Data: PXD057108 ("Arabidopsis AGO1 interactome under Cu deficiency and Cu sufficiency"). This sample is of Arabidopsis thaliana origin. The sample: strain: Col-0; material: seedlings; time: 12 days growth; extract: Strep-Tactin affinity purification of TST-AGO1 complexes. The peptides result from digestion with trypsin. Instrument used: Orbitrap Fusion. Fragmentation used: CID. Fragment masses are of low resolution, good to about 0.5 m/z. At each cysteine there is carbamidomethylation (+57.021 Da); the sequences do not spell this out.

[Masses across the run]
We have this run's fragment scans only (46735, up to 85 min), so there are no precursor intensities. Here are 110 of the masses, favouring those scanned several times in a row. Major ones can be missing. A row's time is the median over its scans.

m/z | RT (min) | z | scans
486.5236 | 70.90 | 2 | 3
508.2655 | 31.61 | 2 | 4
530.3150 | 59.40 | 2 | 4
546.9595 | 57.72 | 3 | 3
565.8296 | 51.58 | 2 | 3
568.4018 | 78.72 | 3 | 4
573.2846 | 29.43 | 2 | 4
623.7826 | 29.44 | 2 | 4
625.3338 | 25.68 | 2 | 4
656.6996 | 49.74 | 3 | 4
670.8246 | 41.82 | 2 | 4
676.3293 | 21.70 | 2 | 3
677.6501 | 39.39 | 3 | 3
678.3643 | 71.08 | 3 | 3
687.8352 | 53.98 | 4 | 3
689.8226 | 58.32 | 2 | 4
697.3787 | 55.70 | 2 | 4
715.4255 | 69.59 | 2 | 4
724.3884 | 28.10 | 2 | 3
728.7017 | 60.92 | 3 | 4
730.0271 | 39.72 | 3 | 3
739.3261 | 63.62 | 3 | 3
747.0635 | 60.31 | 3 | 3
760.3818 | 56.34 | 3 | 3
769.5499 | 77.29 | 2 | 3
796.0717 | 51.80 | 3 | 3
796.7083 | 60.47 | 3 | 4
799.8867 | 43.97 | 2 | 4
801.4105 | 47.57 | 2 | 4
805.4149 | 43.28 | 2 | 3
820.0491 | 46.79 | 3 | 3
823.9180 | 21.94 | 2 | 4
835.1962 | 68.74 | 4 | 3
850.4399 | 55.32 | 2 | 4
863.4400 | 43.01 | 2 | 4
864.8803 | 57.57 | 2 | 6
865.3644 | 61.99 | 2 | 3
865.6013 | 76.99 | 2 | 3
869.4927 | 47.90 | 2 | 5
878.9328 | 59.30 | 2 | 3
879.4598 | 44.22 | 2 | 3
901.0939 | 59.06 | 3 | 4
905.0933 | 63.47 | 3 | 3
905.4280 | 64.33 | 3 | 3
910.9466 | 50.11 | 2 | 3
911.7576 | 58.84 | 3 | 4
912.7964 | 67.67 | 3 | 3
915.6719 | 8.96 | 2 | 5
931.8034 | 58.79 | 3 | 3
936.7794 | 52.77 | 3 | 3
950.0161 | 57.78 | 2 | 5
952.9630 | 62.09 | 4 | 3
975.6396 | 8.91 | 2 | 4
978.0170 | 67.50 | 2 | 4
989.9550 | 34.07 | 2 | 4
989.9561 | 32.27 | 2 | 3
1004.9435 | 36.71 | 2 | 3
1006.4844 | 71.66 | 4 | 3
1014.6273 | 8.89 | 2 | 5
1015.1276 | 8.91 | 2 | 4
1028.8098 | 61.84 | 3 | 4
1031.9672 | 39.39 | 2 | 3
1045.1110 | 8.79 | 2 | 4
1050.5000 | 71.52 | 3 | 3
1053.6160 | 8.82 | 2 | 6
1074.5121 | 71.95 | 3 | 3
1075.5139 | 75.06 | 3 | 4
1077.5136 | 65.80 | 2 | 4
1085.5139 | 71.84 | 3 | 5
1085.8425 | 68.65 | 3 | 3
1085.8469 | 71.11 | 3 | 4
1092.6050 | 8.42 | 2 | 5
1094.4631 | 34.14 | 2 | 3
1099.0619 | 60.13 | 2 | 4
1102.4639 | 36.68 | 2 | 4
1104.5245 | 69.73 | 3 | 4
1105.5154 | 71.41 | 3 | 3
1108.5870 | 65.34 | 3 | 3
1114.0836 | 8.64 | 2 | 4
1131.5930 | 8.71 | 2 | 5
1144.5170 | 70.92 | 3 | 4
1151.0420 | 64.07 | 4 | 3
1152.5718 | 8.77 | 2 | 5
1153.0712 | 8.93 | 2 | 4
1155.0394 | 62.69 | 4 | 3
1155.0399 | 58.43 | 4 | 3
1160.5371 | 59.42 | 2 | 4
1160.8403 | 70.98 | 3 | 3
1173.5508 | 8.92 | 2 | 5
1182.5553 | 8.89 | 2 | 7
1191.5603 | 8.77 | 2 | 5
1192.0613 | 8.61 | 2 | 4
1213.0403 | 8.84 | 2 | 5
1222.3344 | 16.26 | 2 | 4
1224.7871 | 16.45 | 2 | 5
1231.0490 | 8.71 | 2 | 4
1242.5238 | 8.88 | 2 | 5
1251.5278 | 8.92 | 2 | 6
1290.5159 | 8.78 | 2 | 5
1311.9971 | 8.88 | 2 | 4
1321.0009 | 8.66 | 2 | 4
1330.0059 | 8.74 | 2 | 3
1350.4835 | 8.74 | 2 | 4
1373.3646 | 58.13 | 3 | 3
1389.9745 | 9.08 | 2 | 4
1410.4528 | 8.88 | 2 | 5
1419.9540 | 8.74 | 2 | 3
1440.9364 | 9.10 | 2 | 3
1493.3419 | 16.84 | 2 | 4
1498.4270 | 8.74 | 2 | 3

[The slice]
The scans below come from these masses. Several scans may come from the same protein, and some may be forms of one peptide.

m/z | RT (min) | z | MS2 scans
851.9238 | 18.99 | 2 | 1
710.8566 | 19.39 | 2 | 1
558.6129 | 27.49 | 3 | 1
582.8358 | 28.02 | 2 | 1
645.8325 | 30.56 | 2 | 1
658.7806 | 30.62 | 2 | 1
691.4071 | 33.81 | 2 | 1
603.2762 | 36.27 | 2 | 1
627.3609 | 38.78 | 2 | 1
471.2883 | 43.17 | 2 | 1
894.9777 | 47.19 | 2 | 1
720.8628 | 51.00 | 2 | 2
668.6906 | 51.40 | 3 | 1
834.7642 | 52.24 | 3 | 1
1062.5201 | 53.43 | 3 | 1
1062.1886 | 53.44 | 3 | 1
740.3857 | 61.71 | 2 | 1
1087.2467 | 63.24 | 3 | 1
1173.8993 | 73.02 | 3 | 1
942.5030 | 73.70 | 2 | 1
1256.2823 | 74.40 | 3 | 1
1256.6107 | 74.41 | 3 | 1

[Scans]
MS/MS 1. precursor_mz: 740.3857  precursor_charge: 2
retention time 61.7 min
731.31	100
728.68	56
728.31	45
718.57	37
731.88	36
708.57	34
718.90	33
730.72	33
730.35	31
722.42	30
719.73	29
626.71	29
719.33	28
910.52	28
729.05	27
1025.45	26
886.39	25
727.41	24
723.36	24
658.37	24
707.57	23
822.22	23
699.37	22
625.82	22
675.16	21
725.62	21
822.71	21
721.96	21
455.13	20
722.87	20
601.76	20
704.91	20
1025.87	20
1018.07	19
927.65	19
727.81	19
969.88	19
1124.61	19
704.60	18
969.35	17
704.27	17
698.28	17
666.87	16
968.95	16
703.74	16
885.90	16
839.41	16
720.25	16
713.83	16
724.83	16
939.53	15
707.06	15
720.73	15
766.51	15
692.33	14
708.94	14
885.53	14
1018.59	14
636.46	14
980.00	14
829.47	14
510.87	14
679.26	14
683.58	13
Matches: {"GGKLVDAFSELMGR": 0.90}
Protein: Pyruvate dehydrogenase E1 component subunit alpha-2, mitochondrial (IAR4, Q8H1Y0)
Assigned peaks: 455.13 = b5 | 683.58 = y12++ | 692.33 = y6 | 731.31 = precursor-H2O++ | 839.41 = y7 | 910.52 = y8 | 1025.45 = y9 | 1124.61 = y10

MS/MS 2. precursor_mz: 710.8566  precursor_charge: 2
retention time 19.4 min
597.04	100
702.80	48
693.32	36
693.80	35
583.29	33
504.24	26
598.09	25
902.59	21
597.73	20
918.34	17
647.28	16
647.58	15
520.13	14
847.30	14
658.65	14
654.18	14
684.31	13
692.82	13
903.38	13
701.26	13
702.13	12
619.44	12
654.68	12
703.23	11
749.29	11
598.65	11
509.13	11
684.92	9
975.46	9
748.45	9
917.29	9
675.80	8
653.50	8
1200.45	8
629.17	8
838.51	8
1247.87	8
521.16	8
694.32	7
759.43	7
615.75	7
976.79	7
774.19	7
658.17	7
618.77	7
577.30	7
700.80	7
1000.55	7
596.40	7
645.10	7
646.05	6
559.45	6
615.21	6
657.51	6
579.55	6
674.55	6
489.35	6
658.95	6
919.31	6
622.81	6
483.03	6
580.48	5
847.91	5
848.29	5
Matches: {"LASSSKVEDNQSR": 0.90}
Protein: RNA binding (RRM/RBD/RNP motifs) family protein (At2g28540, A0A178VWU0)
Assigned peaks: 504.24 = y4 | 618.77 = y11++ | 619.44 = y5 | 702.80 = precursor-NH3++ | 748.45 = y6 | 847.30 = y7 | 917.29 = b9 | 975.46 = y8

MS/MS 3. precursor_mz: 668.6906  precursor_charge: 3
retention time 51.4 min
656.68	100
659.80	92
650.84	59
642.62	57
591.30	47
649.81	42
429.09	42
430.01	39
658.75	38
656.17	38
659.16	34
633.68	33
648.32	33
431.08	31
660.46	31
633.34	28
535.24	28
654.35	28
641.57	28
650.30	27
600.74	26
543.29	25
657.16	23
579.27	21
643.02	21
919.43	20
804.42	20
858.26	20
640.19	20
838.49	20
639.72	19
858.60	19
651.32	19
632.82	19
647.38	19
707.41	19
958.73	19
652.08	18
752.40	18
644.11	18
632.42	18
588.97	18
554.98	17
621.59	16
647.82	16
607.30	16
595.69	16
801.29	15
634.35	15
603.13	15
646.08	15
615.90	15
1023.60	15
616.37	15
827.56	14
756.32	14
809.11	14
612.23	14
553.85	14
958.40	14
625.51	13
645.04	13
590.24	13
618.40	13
Matches: {"RGDYVPGLKVDGMDALAVK": 0.98}
Protein: Pyruvate dehydrogenase E1 component subunit alpha-2, mitochondrial (IAR4, Q8H1Y0)
Assigned peaks: 543.29 = b10++ | 591.30 = b5 | 600.74 = b11++ | 616.37 = y6 | 658.75 = y13++ | 707.41 = y14++ | 752.40 = b14++ | 804.42 = y8 | 838.49 = y16++ | 858.60 = b8 | 919.43 = y9

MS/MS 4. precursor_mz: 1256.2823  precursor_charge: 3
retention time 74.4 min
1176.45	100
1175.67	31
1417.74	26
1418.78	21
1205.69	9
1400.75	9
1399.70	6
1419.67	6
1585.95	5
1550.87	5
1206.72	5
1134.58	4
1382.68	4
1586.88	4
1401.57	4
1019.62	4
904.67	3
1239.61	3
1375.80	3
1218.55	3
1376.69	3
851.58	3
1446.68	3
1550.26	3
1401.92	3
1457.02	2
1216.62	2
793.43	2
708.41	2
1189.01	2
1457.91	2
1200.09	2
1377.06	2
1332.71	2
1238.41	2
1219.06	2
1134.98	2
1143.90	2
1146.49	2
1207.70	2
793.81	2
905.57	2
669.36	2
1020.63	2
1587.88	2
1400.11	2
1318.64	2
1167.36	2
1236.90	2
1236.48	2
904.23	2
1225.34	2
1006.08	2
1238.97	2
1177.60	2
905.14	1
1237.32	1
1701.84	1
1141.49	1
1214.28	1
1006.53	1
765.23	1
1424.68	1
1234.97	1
Matches: {"INGLDGVGEGNDLYPGGQYFDPLGLADDPVTFAELK": 0.90}
Protein: Chlorophyll a-b binding protein 3, chloroplastic (LHCB3, Q9S7M0)
Assigned peaks: 793.43 = y15++ | 904.67 = y8 | 1019.62 = y9 | 1020.63 = y9 isotope | 1134.58 = y10 | 1175.67 = y22++ | 1205.69 = y11 | 1206.72 = y11 isotope | 1375.80 = y13 | 1376.69 = y13 isotope | 1399.70 = b14-H2O | 1400.75 = b14-NH3 | 1401.57 = b14-NH3 isotope | 1417.74 = b14 | 1418.78 = b14 isotope | 1457.02 = y27++ | 1585.95 = y15 | 1586.88 = y15 isotope

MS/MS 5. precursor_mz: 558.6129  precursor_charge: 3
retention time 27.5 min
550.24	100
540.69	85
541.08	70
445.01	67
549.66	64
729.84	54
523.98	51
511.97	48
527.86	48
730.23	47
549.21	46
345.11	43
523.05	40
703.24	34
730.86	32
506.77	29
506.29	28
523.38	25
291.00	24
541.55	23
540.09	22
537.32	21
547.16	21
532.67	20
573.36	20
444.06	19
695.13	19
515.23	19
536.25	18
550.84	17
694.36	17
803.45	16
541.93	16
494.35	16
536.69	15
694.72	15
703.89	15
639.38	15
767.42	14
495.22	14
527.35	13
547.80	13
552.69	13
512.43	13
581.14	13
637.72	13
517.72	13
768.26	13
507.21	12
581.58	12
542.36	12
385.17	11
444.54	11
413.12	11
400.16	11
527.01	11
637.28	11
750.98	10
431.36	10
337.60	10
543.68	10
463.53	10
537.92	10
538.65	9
Matches: {"TNANEVGVSREEVNR": 0.90}
Protein: RNA binding (RRM/RBD/RNP motifs) family protein (At2g28540, A0A178VWU0)
Assigned peaks: 445.01 = y7++ | 523.05 = y9++ | 637.28 = y11++ | 694.36 = y12++ | 729.84 = y13++

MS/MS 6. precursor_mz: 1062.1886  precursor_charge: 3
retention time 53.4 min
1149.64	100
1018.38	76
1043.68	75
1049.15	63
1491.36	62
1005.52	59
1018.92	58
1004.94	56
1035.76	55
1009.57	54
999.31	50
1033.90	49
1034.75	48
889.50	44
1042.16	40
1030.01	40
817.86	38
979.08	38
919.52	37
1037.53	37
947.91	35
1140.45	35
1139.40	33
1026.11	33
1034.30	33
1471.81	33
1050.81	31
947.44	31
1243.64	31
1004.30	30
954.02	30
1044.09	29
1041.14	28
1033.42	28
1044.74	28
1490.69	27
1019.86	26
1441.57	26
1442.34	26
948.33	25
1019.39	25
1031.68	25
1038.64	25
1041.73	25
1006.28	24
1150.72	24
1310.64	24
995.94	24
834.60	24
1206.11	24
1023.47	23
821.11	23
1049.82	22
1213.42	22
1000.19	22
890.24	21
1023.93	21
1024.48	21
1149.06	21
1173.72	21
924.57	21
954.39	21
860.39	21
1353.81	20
Matches: {"TPFPQQPQPQPPQYLQSQSDAQQYVQR": 0.60, "none of these": 0.40}
Protein: DEAD-box ATP-dependent RNA helicase 6 (RH6, Q94BV4), if the peptide is right
Assigned peaks: 817.86 = b14++ | 924.57 = b8 | 1018.38 = y17++ | 1149.64 = b10 | 1150.72 = b10 isotope | 1173.72 = b21-H2O++ | 1243.64 = y21++ | 1310.64 = b23++ | 1441.57 = b25++ | 1471.81 = b13

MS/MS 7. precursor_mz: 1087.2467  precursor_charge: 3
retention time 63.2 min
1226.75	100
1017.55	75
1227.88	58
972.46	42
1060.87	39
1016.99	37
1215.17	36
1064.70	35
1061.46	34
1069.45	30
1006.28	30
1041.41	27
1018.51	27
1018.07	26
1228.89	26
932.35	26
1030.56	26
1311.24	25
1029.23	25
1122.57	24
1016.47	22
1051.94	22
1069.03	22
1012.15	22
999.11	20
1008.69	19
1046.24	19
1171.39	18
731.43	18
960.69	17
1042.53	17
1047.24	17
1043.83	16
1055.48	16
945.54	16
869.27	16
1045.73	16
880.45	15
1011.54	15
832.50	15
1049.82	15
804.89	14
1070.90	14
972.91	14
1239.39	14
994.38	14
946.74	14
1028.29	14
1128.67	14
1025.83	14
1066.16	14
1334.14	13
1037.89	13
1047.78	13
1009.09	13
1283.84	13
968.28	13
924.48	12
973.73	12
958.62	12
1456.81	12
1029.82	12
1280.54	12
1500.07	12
Matches: {"GIYEKGFEKPSPIQEESIPIALTGSDILAR as its M+1 isotope": 0.65, "GIYEKGFEKPSPIQ[+0.9840]EESIPIALTGSDILAR": 0.15, "none of these": 0.20}
Protein: DEAD-box ATP-dependent RNA helicase 6 (RH6, Q94BV4) (or a close relative)
Assigned peaks under the best match: 731.43 = y7 | 832.50 = y8 | 924.48 = b8 | 945.54 = y9 | 960.69 = b17++ | 1012.15 = y19++ | 1016.47 = y10 | 1016.99 = b18++ | 1226.75 = y12 | 1227.88 = y12 isotope

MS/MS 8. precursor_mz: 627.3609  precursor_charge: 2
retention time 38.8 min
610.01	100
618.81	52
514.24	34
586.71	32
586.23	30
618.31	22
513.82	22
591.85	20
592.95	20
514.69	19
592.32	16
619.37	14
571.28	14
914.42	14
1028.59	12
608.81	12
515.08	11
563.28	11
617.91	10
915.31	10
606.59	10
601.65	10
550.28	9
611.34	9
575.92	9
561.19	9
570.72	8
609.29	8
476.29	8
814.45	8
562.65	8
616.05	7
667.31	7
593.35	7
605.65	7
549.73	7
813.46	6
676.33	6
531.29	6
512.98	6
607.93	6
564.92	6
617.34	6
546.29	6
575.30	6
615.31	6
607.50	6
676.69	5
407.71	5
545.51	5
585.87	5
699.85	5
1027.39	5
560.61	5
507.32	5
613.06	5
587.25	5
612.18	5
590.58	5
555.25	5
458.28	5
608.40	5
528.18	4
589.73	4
Matches: {"LLLTHDIATEK": 0.99}
Protein: Pyruvate dehydrogenase E1 component subunit alpha-2, mitochondrial (IAR4, Q8H1Y0)
Assigned peaks: 514.24 = y9++ | 561.19 = y5 | 570.72 = y10++ | 618.81 = precursor-H2O++ | 676.33 = y6 | 813.46 = y7 | 914.42 = y8 | 915.31 = y8 isotope | 1027.39 = y9

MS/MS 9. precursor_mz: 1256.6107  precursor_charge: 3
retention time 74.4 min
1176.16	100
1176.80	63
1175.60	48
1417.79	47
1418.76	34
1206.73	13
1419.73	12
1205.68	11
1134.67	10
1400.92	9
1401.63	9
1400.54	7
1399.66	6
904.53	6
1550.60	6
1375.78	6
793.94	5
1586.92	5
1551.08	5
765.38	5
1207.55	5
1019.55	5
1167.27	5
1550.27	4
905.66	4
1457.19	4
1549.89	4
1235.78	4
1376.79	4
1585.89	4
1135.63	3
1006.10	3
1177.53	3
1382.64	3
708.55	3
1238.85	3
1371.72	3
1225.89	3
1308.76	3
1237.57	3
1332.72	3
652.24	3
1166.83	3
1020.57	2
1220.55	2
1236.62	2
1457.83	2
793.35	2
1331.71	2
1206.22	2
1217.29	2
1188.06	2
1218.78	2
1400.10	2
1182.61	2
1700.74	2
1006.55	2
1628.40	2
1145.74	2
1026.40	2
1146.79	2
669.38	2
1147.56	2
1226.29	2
Matches: {"INGLDGVGEGNDLYPGGQYFDPLGLADDPVTFAELK as its M+1 isotope": 0.60, "INGLDGVGEGNDLYPGGQ[+0.9840]YFDPLGLADDPVTFAELK": 0.15, "INGLDGVGEGN[+0.9840]DLYPGGQYFDPLGLADDPVTFAELK": 0.05, "none of these": 0.20}
Protein: Chlorophyll a-b binding protein 3, chloroplastic (LHCB3, Q9S7M0), if the peptide is right
Assigned peaks under the best match: 669.38 = b7 | 708.55 = y6 | 904.53 = y8 | 905.66 = y8 isotope | 1006.10 = y18++ | 1019.55 = y9 | 1020.57 = y9 isotope | 1134.67 = y10 | 1135.63 = y10 isotope | 1175.60 = y22++ | 1205.68 = y11 | 1375.78 = y13 | 1376.79 = y13 isotope | 1399.66 = b14-H2O | 1417.79 = b14 | 1418.76 = b14 isotope | 1549.89 = y29++ | 1585.89 = y15

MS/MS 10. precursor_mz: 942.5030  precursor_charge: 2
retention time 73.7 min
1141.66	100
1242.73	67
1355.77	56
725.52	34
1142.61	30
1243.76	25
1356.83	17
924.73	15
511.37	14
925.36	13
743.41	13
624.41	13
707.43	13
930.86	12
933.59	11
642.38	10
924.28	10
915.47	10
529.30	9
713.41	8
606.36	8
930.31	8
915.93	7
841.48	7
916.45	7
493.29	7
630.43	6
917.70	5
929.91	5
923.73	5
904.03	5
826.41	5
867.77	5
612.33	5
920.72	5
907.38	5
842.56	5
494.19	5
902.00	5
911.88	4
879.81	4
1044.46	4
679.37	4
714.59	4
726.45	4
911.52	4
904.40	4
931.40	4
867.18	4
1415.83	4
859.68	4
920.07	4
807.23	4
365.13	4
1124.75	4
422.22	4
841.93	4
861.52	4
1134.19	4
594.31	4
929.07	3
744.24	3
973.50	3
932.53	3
Matches: {"GTIASVITPAFFNSIMSK": 0.99}
Protein: Endochitinase At2g43610 (At2g43610, O22842)
Assigned peaks: 365.13 = y3 | 511.37 = b6-H2O | 529.30 = b6 | 624.41 = b7-H2O | 642.38 = b7 | 679.37 = y6 | 725.52 = b8-H2O | 743.41 = b8 | 744.24 = b8 isotope | 826.41 = y7 | 911.52 = b10 | 933.59 = precursor-H2O++ | 973.50 = y8 | 1044.46 = y9 | 1141.66 = y10 | 1142.61 = y10 isotope | 1242.73 = y11 | 1243.76 = y11 isotope | 1355.77 = y12 | 1356.83 = y12 isotope

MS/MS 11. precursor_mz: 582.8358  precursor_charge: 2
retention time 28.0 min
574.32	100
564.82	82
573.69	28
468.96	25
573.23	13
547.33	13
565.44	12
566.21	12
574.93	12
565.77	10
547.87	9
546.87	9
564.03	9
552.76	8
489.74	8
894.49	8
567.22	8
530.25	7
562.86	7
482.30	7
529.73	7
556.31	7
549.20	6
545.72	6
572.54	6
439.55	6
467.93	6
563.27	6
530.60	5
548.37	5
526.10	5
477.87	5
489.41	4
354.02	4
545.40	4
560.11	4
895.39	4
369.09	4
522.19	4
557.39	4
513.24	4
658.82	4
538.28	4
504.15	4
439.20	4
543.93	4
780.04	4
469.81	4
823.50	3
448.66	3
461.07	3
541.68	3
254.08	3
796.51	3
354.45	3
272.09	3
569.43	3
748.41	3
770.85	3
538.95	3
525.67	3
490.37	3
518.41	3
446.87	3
Matches: {"NRALEVIHGR": 0.95}
Protein: Chlorophyll a-b binding protein 3, chloroplastic (LHCB3, Q9S7M0)
Assigned peaks: 254.08 = b2-NH3 | 369.09 = y3 | 482.30 = y4 | 574.32 = precursor-H2O++ | 796.51 = b7 | 823.50 = y7 | 894.49 = y8 | 895.39 = y8 isotope

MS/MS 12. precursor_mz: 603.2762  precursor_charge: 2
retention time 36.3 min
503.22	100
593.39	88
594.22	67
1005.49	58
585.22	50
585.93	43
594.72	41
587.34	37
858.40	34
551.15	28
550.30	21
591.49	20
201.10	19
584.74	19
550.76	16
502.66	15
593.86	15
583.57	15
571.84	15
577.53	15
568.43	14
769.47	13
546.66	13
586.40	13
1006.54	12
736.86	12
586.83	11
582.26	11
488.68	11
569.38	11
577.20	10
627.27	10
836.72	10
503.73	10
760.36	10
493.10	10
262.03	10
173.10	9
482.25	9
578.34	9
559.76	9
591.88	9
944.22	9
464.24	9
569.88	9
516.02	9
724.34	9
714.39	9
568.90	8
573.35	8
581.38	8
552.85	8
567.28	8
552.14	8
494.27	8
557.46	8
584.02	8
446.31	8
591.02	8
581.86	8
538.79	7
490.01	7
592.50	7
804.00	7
Matches: {"TVFGSSYSDSR": 0.99}
Protein: RNA binding (RRM/RBD/RNP motifs) family protein (At2g28540, A0A178VWU0)
Assigned peaks: 173.10 = a2 | 201.10 = b2 | 262.03 = y2 | 446.31 = y4-H2O | 464.24 = y4 | 503.22 = y9++ | 552.85 = y10++ | 594.72 = precursor-H2O++ | 627.27 = y5 | 714.39 = y6 | 724.34 = b7-H2O | 858.40 = y8 | 1005.49 = y9 | 1006.54 = y9 isotope

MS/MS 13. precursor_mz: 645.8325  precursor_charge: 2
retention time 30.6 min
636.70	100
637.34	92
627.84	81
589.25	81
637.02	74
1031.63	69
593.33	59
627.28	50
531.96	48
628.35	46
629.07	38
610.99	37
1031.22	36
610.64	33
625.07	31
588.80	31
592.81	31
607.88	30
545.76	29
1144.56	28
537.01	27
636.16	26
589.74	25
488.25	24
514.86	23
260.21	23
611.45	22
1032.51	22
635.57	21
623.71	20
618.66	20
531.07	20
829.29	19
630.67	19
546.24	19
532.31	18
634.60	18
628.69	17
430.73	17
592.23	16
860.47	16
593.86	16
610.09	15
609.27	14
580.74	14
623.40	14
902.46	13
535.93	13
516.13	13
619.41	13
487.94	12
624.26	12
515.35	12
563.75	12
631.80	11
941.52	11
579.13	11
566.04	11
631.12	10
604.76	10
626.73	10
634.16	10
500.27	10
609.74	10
Matches: {"ISDDESRVELK": 0.99}
Protein: WD repeat-containing protein LWD2 (LWD2, Q38960)
Assigned peaks: 260.21 = y2 | 430.73 = y7++ | 488.25 = y4 | 545.76 = y9++ | 589.25 = y10++ | 636.70 = precursor-H2O++ | 860.47 = y7 | 902.46 = b8 | 1031.63 = b9 | 1032.51 = b9 isotope | 1144.56 = b10

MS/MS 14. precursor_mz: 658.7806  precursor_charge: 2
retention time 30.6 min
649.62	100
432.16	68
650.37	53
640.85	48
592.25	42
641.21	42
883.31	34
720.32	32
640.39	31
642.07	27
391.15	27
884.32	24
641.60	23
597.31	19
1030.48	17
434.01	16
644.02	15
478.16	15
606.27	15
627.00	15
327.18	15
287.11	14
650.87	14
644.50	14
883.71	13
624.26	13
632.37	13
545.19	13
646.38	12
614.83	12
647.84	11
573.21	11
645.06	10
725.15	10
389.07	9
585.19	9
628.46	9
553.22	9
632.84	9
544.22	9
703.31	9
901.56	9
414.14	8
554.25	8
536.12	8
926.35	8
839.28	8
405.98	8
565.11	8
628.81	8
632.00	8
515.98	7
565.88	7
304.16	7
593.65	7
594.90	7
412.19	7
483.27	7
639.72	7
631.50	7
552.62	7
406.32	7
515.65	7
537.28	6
Matches: {"GNDFYQNSSER": 0.99}
Protein: RNA binding (RRM/RBD/RNP motifs) family protein (At2g28540, A0A178VWU0)
Assigned peaks: 287.11 = b3 | 304.16 = y2 | 391.15 = y3 | 478.16 = y4 | 515.65 = y8++ | 573.21 = y9++ | 592.25 = y5 | 597.31 = b5 | 649.62 = precursor-H2O++ | 703.31 = y6-NH3 | 720.32 = y6 | 725.15 = b6 | 839.28 = b7 | 883.31 = y7 | 926.35 = b8 | 1030.48 = y8

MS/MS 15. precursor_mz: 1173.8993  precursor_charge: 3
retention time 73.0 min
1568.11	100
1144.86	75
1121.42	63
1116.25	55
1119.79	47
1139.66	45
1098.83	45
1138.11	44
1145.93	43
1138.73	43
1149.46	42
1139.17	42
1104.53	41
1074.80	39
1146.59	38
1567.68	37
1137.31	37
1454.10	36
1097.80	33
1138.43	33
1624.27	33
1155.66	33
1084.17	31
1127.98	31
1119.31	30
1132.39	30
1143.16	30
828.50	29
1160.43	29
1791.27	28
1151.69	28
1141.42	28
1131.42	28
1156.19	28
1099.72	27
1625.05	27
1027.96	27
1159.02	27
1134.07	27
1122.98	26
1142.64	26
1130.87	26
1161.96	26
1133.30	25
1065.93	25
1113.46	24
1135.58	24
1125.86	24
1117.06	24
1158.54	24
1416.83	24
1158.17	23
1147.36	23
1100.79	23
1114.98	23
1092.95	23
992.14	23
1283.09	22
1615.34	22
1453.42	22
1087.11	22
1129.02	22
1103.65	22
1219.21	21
Matches: {"EVSQDGSERDKTPPPSSSSSSSSPIPVVTNFWK": 0.20, "AIENYDSEEEIRSDPAYVAYYLSNINLNPR as its M+1 isotope": 0.05, "none of these": 0.75}
Assigned peaks under the best match: 1103.65 = y9 | 1144.86 = y22++ | 1151.69 = b23-H2O++ | 1160.43 = b23++

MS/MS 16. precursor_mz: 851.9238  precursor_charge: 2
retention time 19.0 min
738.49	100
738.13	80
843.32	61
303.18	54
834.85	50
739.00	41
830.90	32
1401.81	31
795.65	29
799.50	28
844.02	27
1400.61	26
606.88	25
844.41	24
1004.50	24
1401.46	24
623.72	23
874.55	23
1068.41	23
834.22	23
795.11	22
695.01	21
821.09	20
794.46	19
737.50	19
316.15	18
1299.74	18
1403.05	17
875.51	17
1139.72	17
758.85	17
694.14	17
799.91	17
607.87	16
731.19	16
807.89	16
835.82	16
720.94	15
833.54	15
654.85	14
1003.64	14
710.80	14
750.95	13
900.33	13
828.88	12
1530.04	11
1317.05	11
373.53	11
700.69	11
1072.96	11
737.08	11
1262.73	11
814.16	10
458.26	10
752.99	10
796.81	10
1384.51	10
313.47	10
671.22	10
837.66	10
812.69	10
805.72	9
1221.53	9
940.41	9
Matches: {"SVEAANKEAQEQDKR": 0.99}
Protein: Transmembrane protein (C24_LOCUS15394, A0A5S9XJV4)
Assigned peaks: 303.18 = y2 | 316.15 = b3 | 458.26 = b5 | 758.85 = y13++ | 843.32 = precursor-H2O++ | 874.55 = y7 | 900.33 = b9 | 1003.64 = y8 | 1400.61 = b13 | 1401.46 = b13 isotope

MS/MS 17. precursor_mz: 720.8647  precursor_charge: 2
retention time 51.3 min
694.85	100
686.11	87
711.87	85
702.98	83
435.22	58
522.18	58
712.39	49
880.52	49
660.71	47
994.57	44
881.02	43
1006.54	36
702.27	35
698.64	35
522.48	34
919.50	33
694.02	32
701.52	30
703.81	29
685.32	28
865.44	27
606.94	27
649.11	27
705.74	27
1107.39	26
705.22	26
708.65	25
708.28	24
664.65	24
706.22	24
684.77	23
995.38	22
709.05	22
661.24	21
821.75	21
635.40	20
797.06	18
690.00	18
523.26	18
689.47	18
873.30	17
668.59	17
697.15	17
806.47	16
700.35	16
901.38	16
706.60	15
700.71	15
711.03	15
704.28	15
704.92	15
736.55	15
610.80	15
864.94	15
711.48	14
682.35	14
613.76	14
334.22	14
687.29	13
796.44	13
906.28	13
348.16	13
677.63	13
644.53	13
Matches: {"GYLLEETLSSNSK": 0.50, "GYLIEETLSSNSK": 0.50}
Protein: Indole glucosinolate O-methyltransferase 4 (IGMT4, Q9LPU8)
Assigned peaks under the best match: 334.22 = b3 | 348.16 = y3 | 435.22 = y4 | 522.18 = y5 | 610.80 = y11++ | 635.40 = y6 | 705.22 = b6 | 711.87 = precursor-H2O++ | 736.55 = y7 | 806.47 = b7 | 865.44 = y8 | 919.50 = b8 | 994.57 = y9 | 995.38 = y9 isotope | 1006.54 = b9 | 1107.39 = y10

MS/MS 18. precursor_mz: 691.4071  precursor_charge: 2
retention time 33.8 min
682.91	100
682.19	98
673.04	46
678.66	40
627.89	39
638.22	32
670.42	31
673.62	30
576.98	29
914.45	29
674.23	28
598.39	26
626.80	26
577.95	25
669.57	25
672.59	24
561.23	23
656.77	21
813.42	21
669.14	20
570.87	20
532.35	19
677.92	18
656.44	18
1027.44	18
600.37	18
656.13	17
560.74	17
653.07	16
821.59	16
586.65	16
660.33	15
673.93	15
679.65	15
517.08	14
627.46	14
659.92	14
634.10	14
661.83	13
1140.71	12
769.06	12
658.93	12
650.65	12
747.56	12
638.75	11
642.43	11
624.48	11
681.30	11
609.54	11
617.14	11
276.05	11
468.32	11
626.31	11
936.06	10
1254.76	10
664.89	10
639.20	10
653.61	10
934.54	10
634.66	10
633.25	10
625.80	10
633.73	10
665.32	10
Relative to scan 8, this peptide measures about 128.09 Da heavier. Shared peaks include scan 8's y5, y7, y8, y9 and y10++.
Matches: {"KLLLTHDIATEK": 0.99}
Protein: Pyruvate dehydrogenase E1 component subunit alpha-2, mitochondrial (IAR4, Q8H1Y0)
Assigned peaks: 276.05 = y2 | 468.32 = b4 | 561.23 = y5 | 570.87 = y10++ | 627.46 = y11++ | 682.19 = precursor-H2O++ | 813.42 = y7 | 821.59 = b7 | 914.45 = y8 | 934.54 = b8 | 1027.44 = y9 | 1140.71 = y10

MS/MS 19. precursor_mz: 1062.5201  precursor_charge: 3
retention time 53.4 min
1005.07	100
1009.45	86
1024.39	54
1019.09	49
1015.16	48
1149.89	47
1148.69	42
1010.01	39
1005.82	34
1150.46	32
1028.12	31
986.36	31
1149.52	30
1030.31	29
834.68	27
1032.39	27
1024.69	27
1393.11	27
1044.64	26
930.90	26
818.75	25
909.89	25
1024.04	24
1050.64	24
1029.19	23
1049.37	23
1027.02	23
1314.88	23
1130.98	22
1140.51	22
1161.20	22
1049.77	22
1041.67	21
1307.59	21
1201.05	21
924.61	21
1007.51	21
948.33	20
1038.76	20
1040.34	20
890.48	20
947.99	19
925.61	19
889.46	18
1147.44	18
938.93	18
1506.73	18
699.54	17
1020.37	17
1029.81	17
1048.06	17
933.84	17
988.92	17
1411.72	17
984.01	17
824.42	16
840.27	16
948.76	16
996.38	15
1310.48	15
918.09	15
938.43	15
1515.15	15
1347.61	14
Matches: no reliable match

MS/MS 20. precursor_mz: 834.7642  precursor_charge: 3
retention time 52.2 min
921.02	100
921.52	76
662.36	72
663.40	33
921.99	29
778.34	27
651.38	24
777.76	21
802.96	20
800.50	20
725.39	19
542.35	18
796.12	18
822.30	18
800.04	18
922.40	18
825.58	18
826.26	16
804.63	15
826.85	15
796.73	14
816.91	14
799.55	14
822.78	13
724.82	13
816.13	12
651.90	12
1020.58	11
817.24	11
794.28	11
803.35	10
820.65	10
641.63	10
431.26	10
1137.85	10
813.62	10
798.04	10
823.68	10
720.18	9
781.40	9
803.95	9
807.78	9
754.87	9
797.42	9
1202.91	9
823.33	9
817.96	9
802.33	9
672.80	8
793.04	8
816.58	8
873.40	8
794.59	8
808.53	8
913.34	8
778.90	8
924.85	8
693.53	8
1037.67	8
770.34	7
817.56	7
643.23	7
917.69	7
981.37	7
Matches: {"TKDFAVPPVVFPSGGSSGGANVQQR": 0.90}
Protein: Protein YIP (At2g36300, A0A178VVA3)
Assigned peaks: 431.26 = y3 | 651.38 = y14++ | 662.36 = b6 | 663.40 = b6 isotope | 693.53 = b13++ | 724.82 = y15++ | 794.28 = b16++ | 921.02 = y19++ | 1037.67 = b10-NH3

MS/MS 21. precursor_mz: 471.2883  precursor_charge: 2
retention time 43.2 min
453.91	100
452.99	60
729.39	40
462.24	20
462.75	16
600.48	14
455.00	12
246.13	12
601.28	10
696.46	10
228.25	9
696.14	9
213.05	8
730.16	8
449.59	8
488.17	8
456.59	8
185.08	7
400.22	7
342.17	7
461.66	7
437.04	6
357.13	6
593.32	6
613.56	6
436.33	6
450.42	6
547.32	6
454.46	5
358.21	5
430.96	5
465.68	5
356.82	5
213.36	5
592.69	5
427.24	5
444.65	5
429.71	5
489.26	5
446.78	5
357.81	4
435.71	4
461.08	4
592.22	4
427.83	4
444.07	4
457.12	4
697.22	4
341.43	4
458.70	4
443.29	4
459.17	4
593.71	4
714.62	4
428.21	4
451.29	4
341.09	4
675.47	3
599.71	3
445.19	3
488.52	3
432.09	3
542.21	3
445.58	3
Matches: {"VLESIPGVK": 0.95}
Protein: Glycosyltransferase-like KOBITO 1 (ELD1, Q9C9Z9)
Assigned peaks: 185.08 = a2 | 213.05 = b2 | 228.25 = y2-H2O | 246.13 = y2 | 342.17 = b3 | 400.22 = y4 | 462.24 = precursor-H2O++ | 542.21 = b5 | 600.48 = y6 | 696.46 = b7 | 729.39 = y7

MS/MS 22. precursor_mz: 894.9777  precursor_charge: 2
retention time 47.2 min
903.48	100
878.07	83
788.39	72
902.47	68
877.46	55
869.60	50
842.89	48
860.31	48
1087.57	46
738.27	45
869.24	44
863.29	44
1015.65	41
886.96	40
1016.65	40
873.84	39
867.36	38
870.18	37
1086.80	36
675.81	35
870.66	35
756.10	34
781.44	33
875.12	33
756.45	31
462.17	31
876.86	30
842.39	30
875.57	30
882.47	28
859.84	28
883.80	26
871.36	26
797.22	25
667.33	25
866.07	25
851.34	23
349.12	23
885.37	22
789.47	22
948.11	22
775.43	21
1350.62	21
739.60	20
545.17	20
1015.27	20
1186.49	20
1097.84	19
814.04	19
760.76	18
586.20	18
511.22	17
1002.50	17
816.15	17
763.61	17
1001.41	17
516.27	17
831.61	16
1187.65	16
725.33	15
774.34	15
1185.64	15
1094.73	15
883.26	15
Matches: {"SATVSSAVAINPTQISSR": 0.99}
Protein: RNA binding (RRM/RBD/RNP motifs) family protein (At2g28540, A0A178VWU0)
Assigned peaks: 349.12 = y3 | 462.17 = y4 | 586.20 = b7-H2O | 756.45 = b9-H2O or y15-H2O++ | 774.34 = b9 | 788.39 = y7 | 789.47 = y7 isotope | 816.15 = y16++ | 902.47 = y8 | 1001.41 = b11 | 1015.65 = y9 | 1086.80 = y10 | 1185.64 = y11

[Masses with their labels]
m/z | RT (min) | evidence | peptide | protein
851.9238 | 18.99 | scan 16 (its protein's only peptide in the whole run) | SVEAANKEAQEQDKR | Transmembrane protein (A0A5S9XJV4) (rests on one peptide)
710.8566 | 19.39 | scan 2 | LASSSKVEDNQSR | RNA binding (RRM/RBD/RNP motifs) family protein (A0A178VWU0)
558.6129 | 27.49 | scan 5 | TNANEVGVSREEVNR | RNA binding (RRM/RBD/RNP motifs) family protein (A0A178VWU0)
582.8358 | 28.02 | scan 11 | NRALEVIHGR | LHCB3
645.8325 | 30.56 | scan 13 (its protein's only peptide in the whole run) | ISDDESRVELK | LWD2 (rests on one peptide)
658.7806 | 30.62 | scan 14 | GNDFYQNSSER | RNA binding (RRM/RBD/RNP motifs) family protein (A0A178VWU0)
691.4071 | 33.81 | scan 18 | KLLLTHDIATEK | IAR4
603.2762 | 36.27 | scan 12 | TVFGSSYSDSR | RNA binding (RRM/RBD/RNP motifs) family protein (A0A178VWU0)
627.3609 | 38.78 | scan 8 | LLLTHDIATEK | IAR4
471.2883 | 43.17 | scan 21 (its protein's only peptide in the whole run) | VLESIPGVK | ELD1 (rests on one peptide)
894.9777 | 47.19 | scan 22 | SATVSSAVAINPTQISSR | RNA binding (RRM/RBD/RNP motifs) family protein (A0A178VWU0)
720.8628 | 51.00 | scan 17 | GYLLEETLSSNSK (I or L uncertain) | IGMT4
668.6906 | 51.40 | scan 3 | RGDYVPGLKVDGMDALAVK | IAR4
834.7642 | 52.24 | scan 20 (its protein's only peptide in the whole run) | TKDFAVPPVVFPSGGSSGGANVQQR | Protein YIP (A0A178VVA3) (rests on one peptide)
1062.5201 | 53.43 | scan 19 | unlabelled | -
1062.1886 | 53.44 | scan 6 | TPFPQQPQPQPPQYLQSQSDAQQYVQR (uncertain) | RH6, if the peptide is right
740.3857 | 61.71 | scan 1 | GGKLVDAFSELMGR | IAR4
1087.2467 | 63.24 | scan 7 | GIYEKGFEKPSPIQEESIPIALTGSDILAR as its M+1 isotope (uncertain) | RH6 (or a close relative)
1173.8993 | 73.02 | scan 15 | EVSQDGSERDKTPPPSSSSSSSSPIPVVTNFWK (only a guess) | -
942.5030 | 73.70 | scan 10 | GTIASVITPAFFNSIMSK | At2g43610
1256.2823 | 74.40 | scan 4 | INGLDGVGEGNDLYPGGQYFDPLGLADDPVTFAELK | LHCB3
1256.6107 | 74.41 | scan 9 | INGLDGVGEGNDLYPGGQYFDPLGLADDPVTFAELK as its M+1 isotope (uncertain) | LHCB3, if the peptide is right

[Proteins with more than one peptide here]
- Scans 1, 3, 8 and 18: 4 peptides of Pyruvate dehydrogenase E1 component subunit alpha-2, mitochondrial (IAR4, Q8H1Y0). These scans cover residues 130-143, 249-267 and 325-336 of its 393 residues.
- Scans 2, 5, 12, 14 and 22: 5 peptides of RNA binding (RRM/RBD/RNP motifs) family protein (At2g28540, A0A178VWU0). These scans cover residues 327-344, 493-507, 571-581, 676-688 and 714-724 of its 960 residues.
- Scans 4 and 11: 2 peptides of Chlorophyll a-b binding protein 3, chloroplastic (LHCB3, Q9S7M0). These scans cover residues 92-101 and 175-210 of its 265 residues. Scan 9 may belong here too.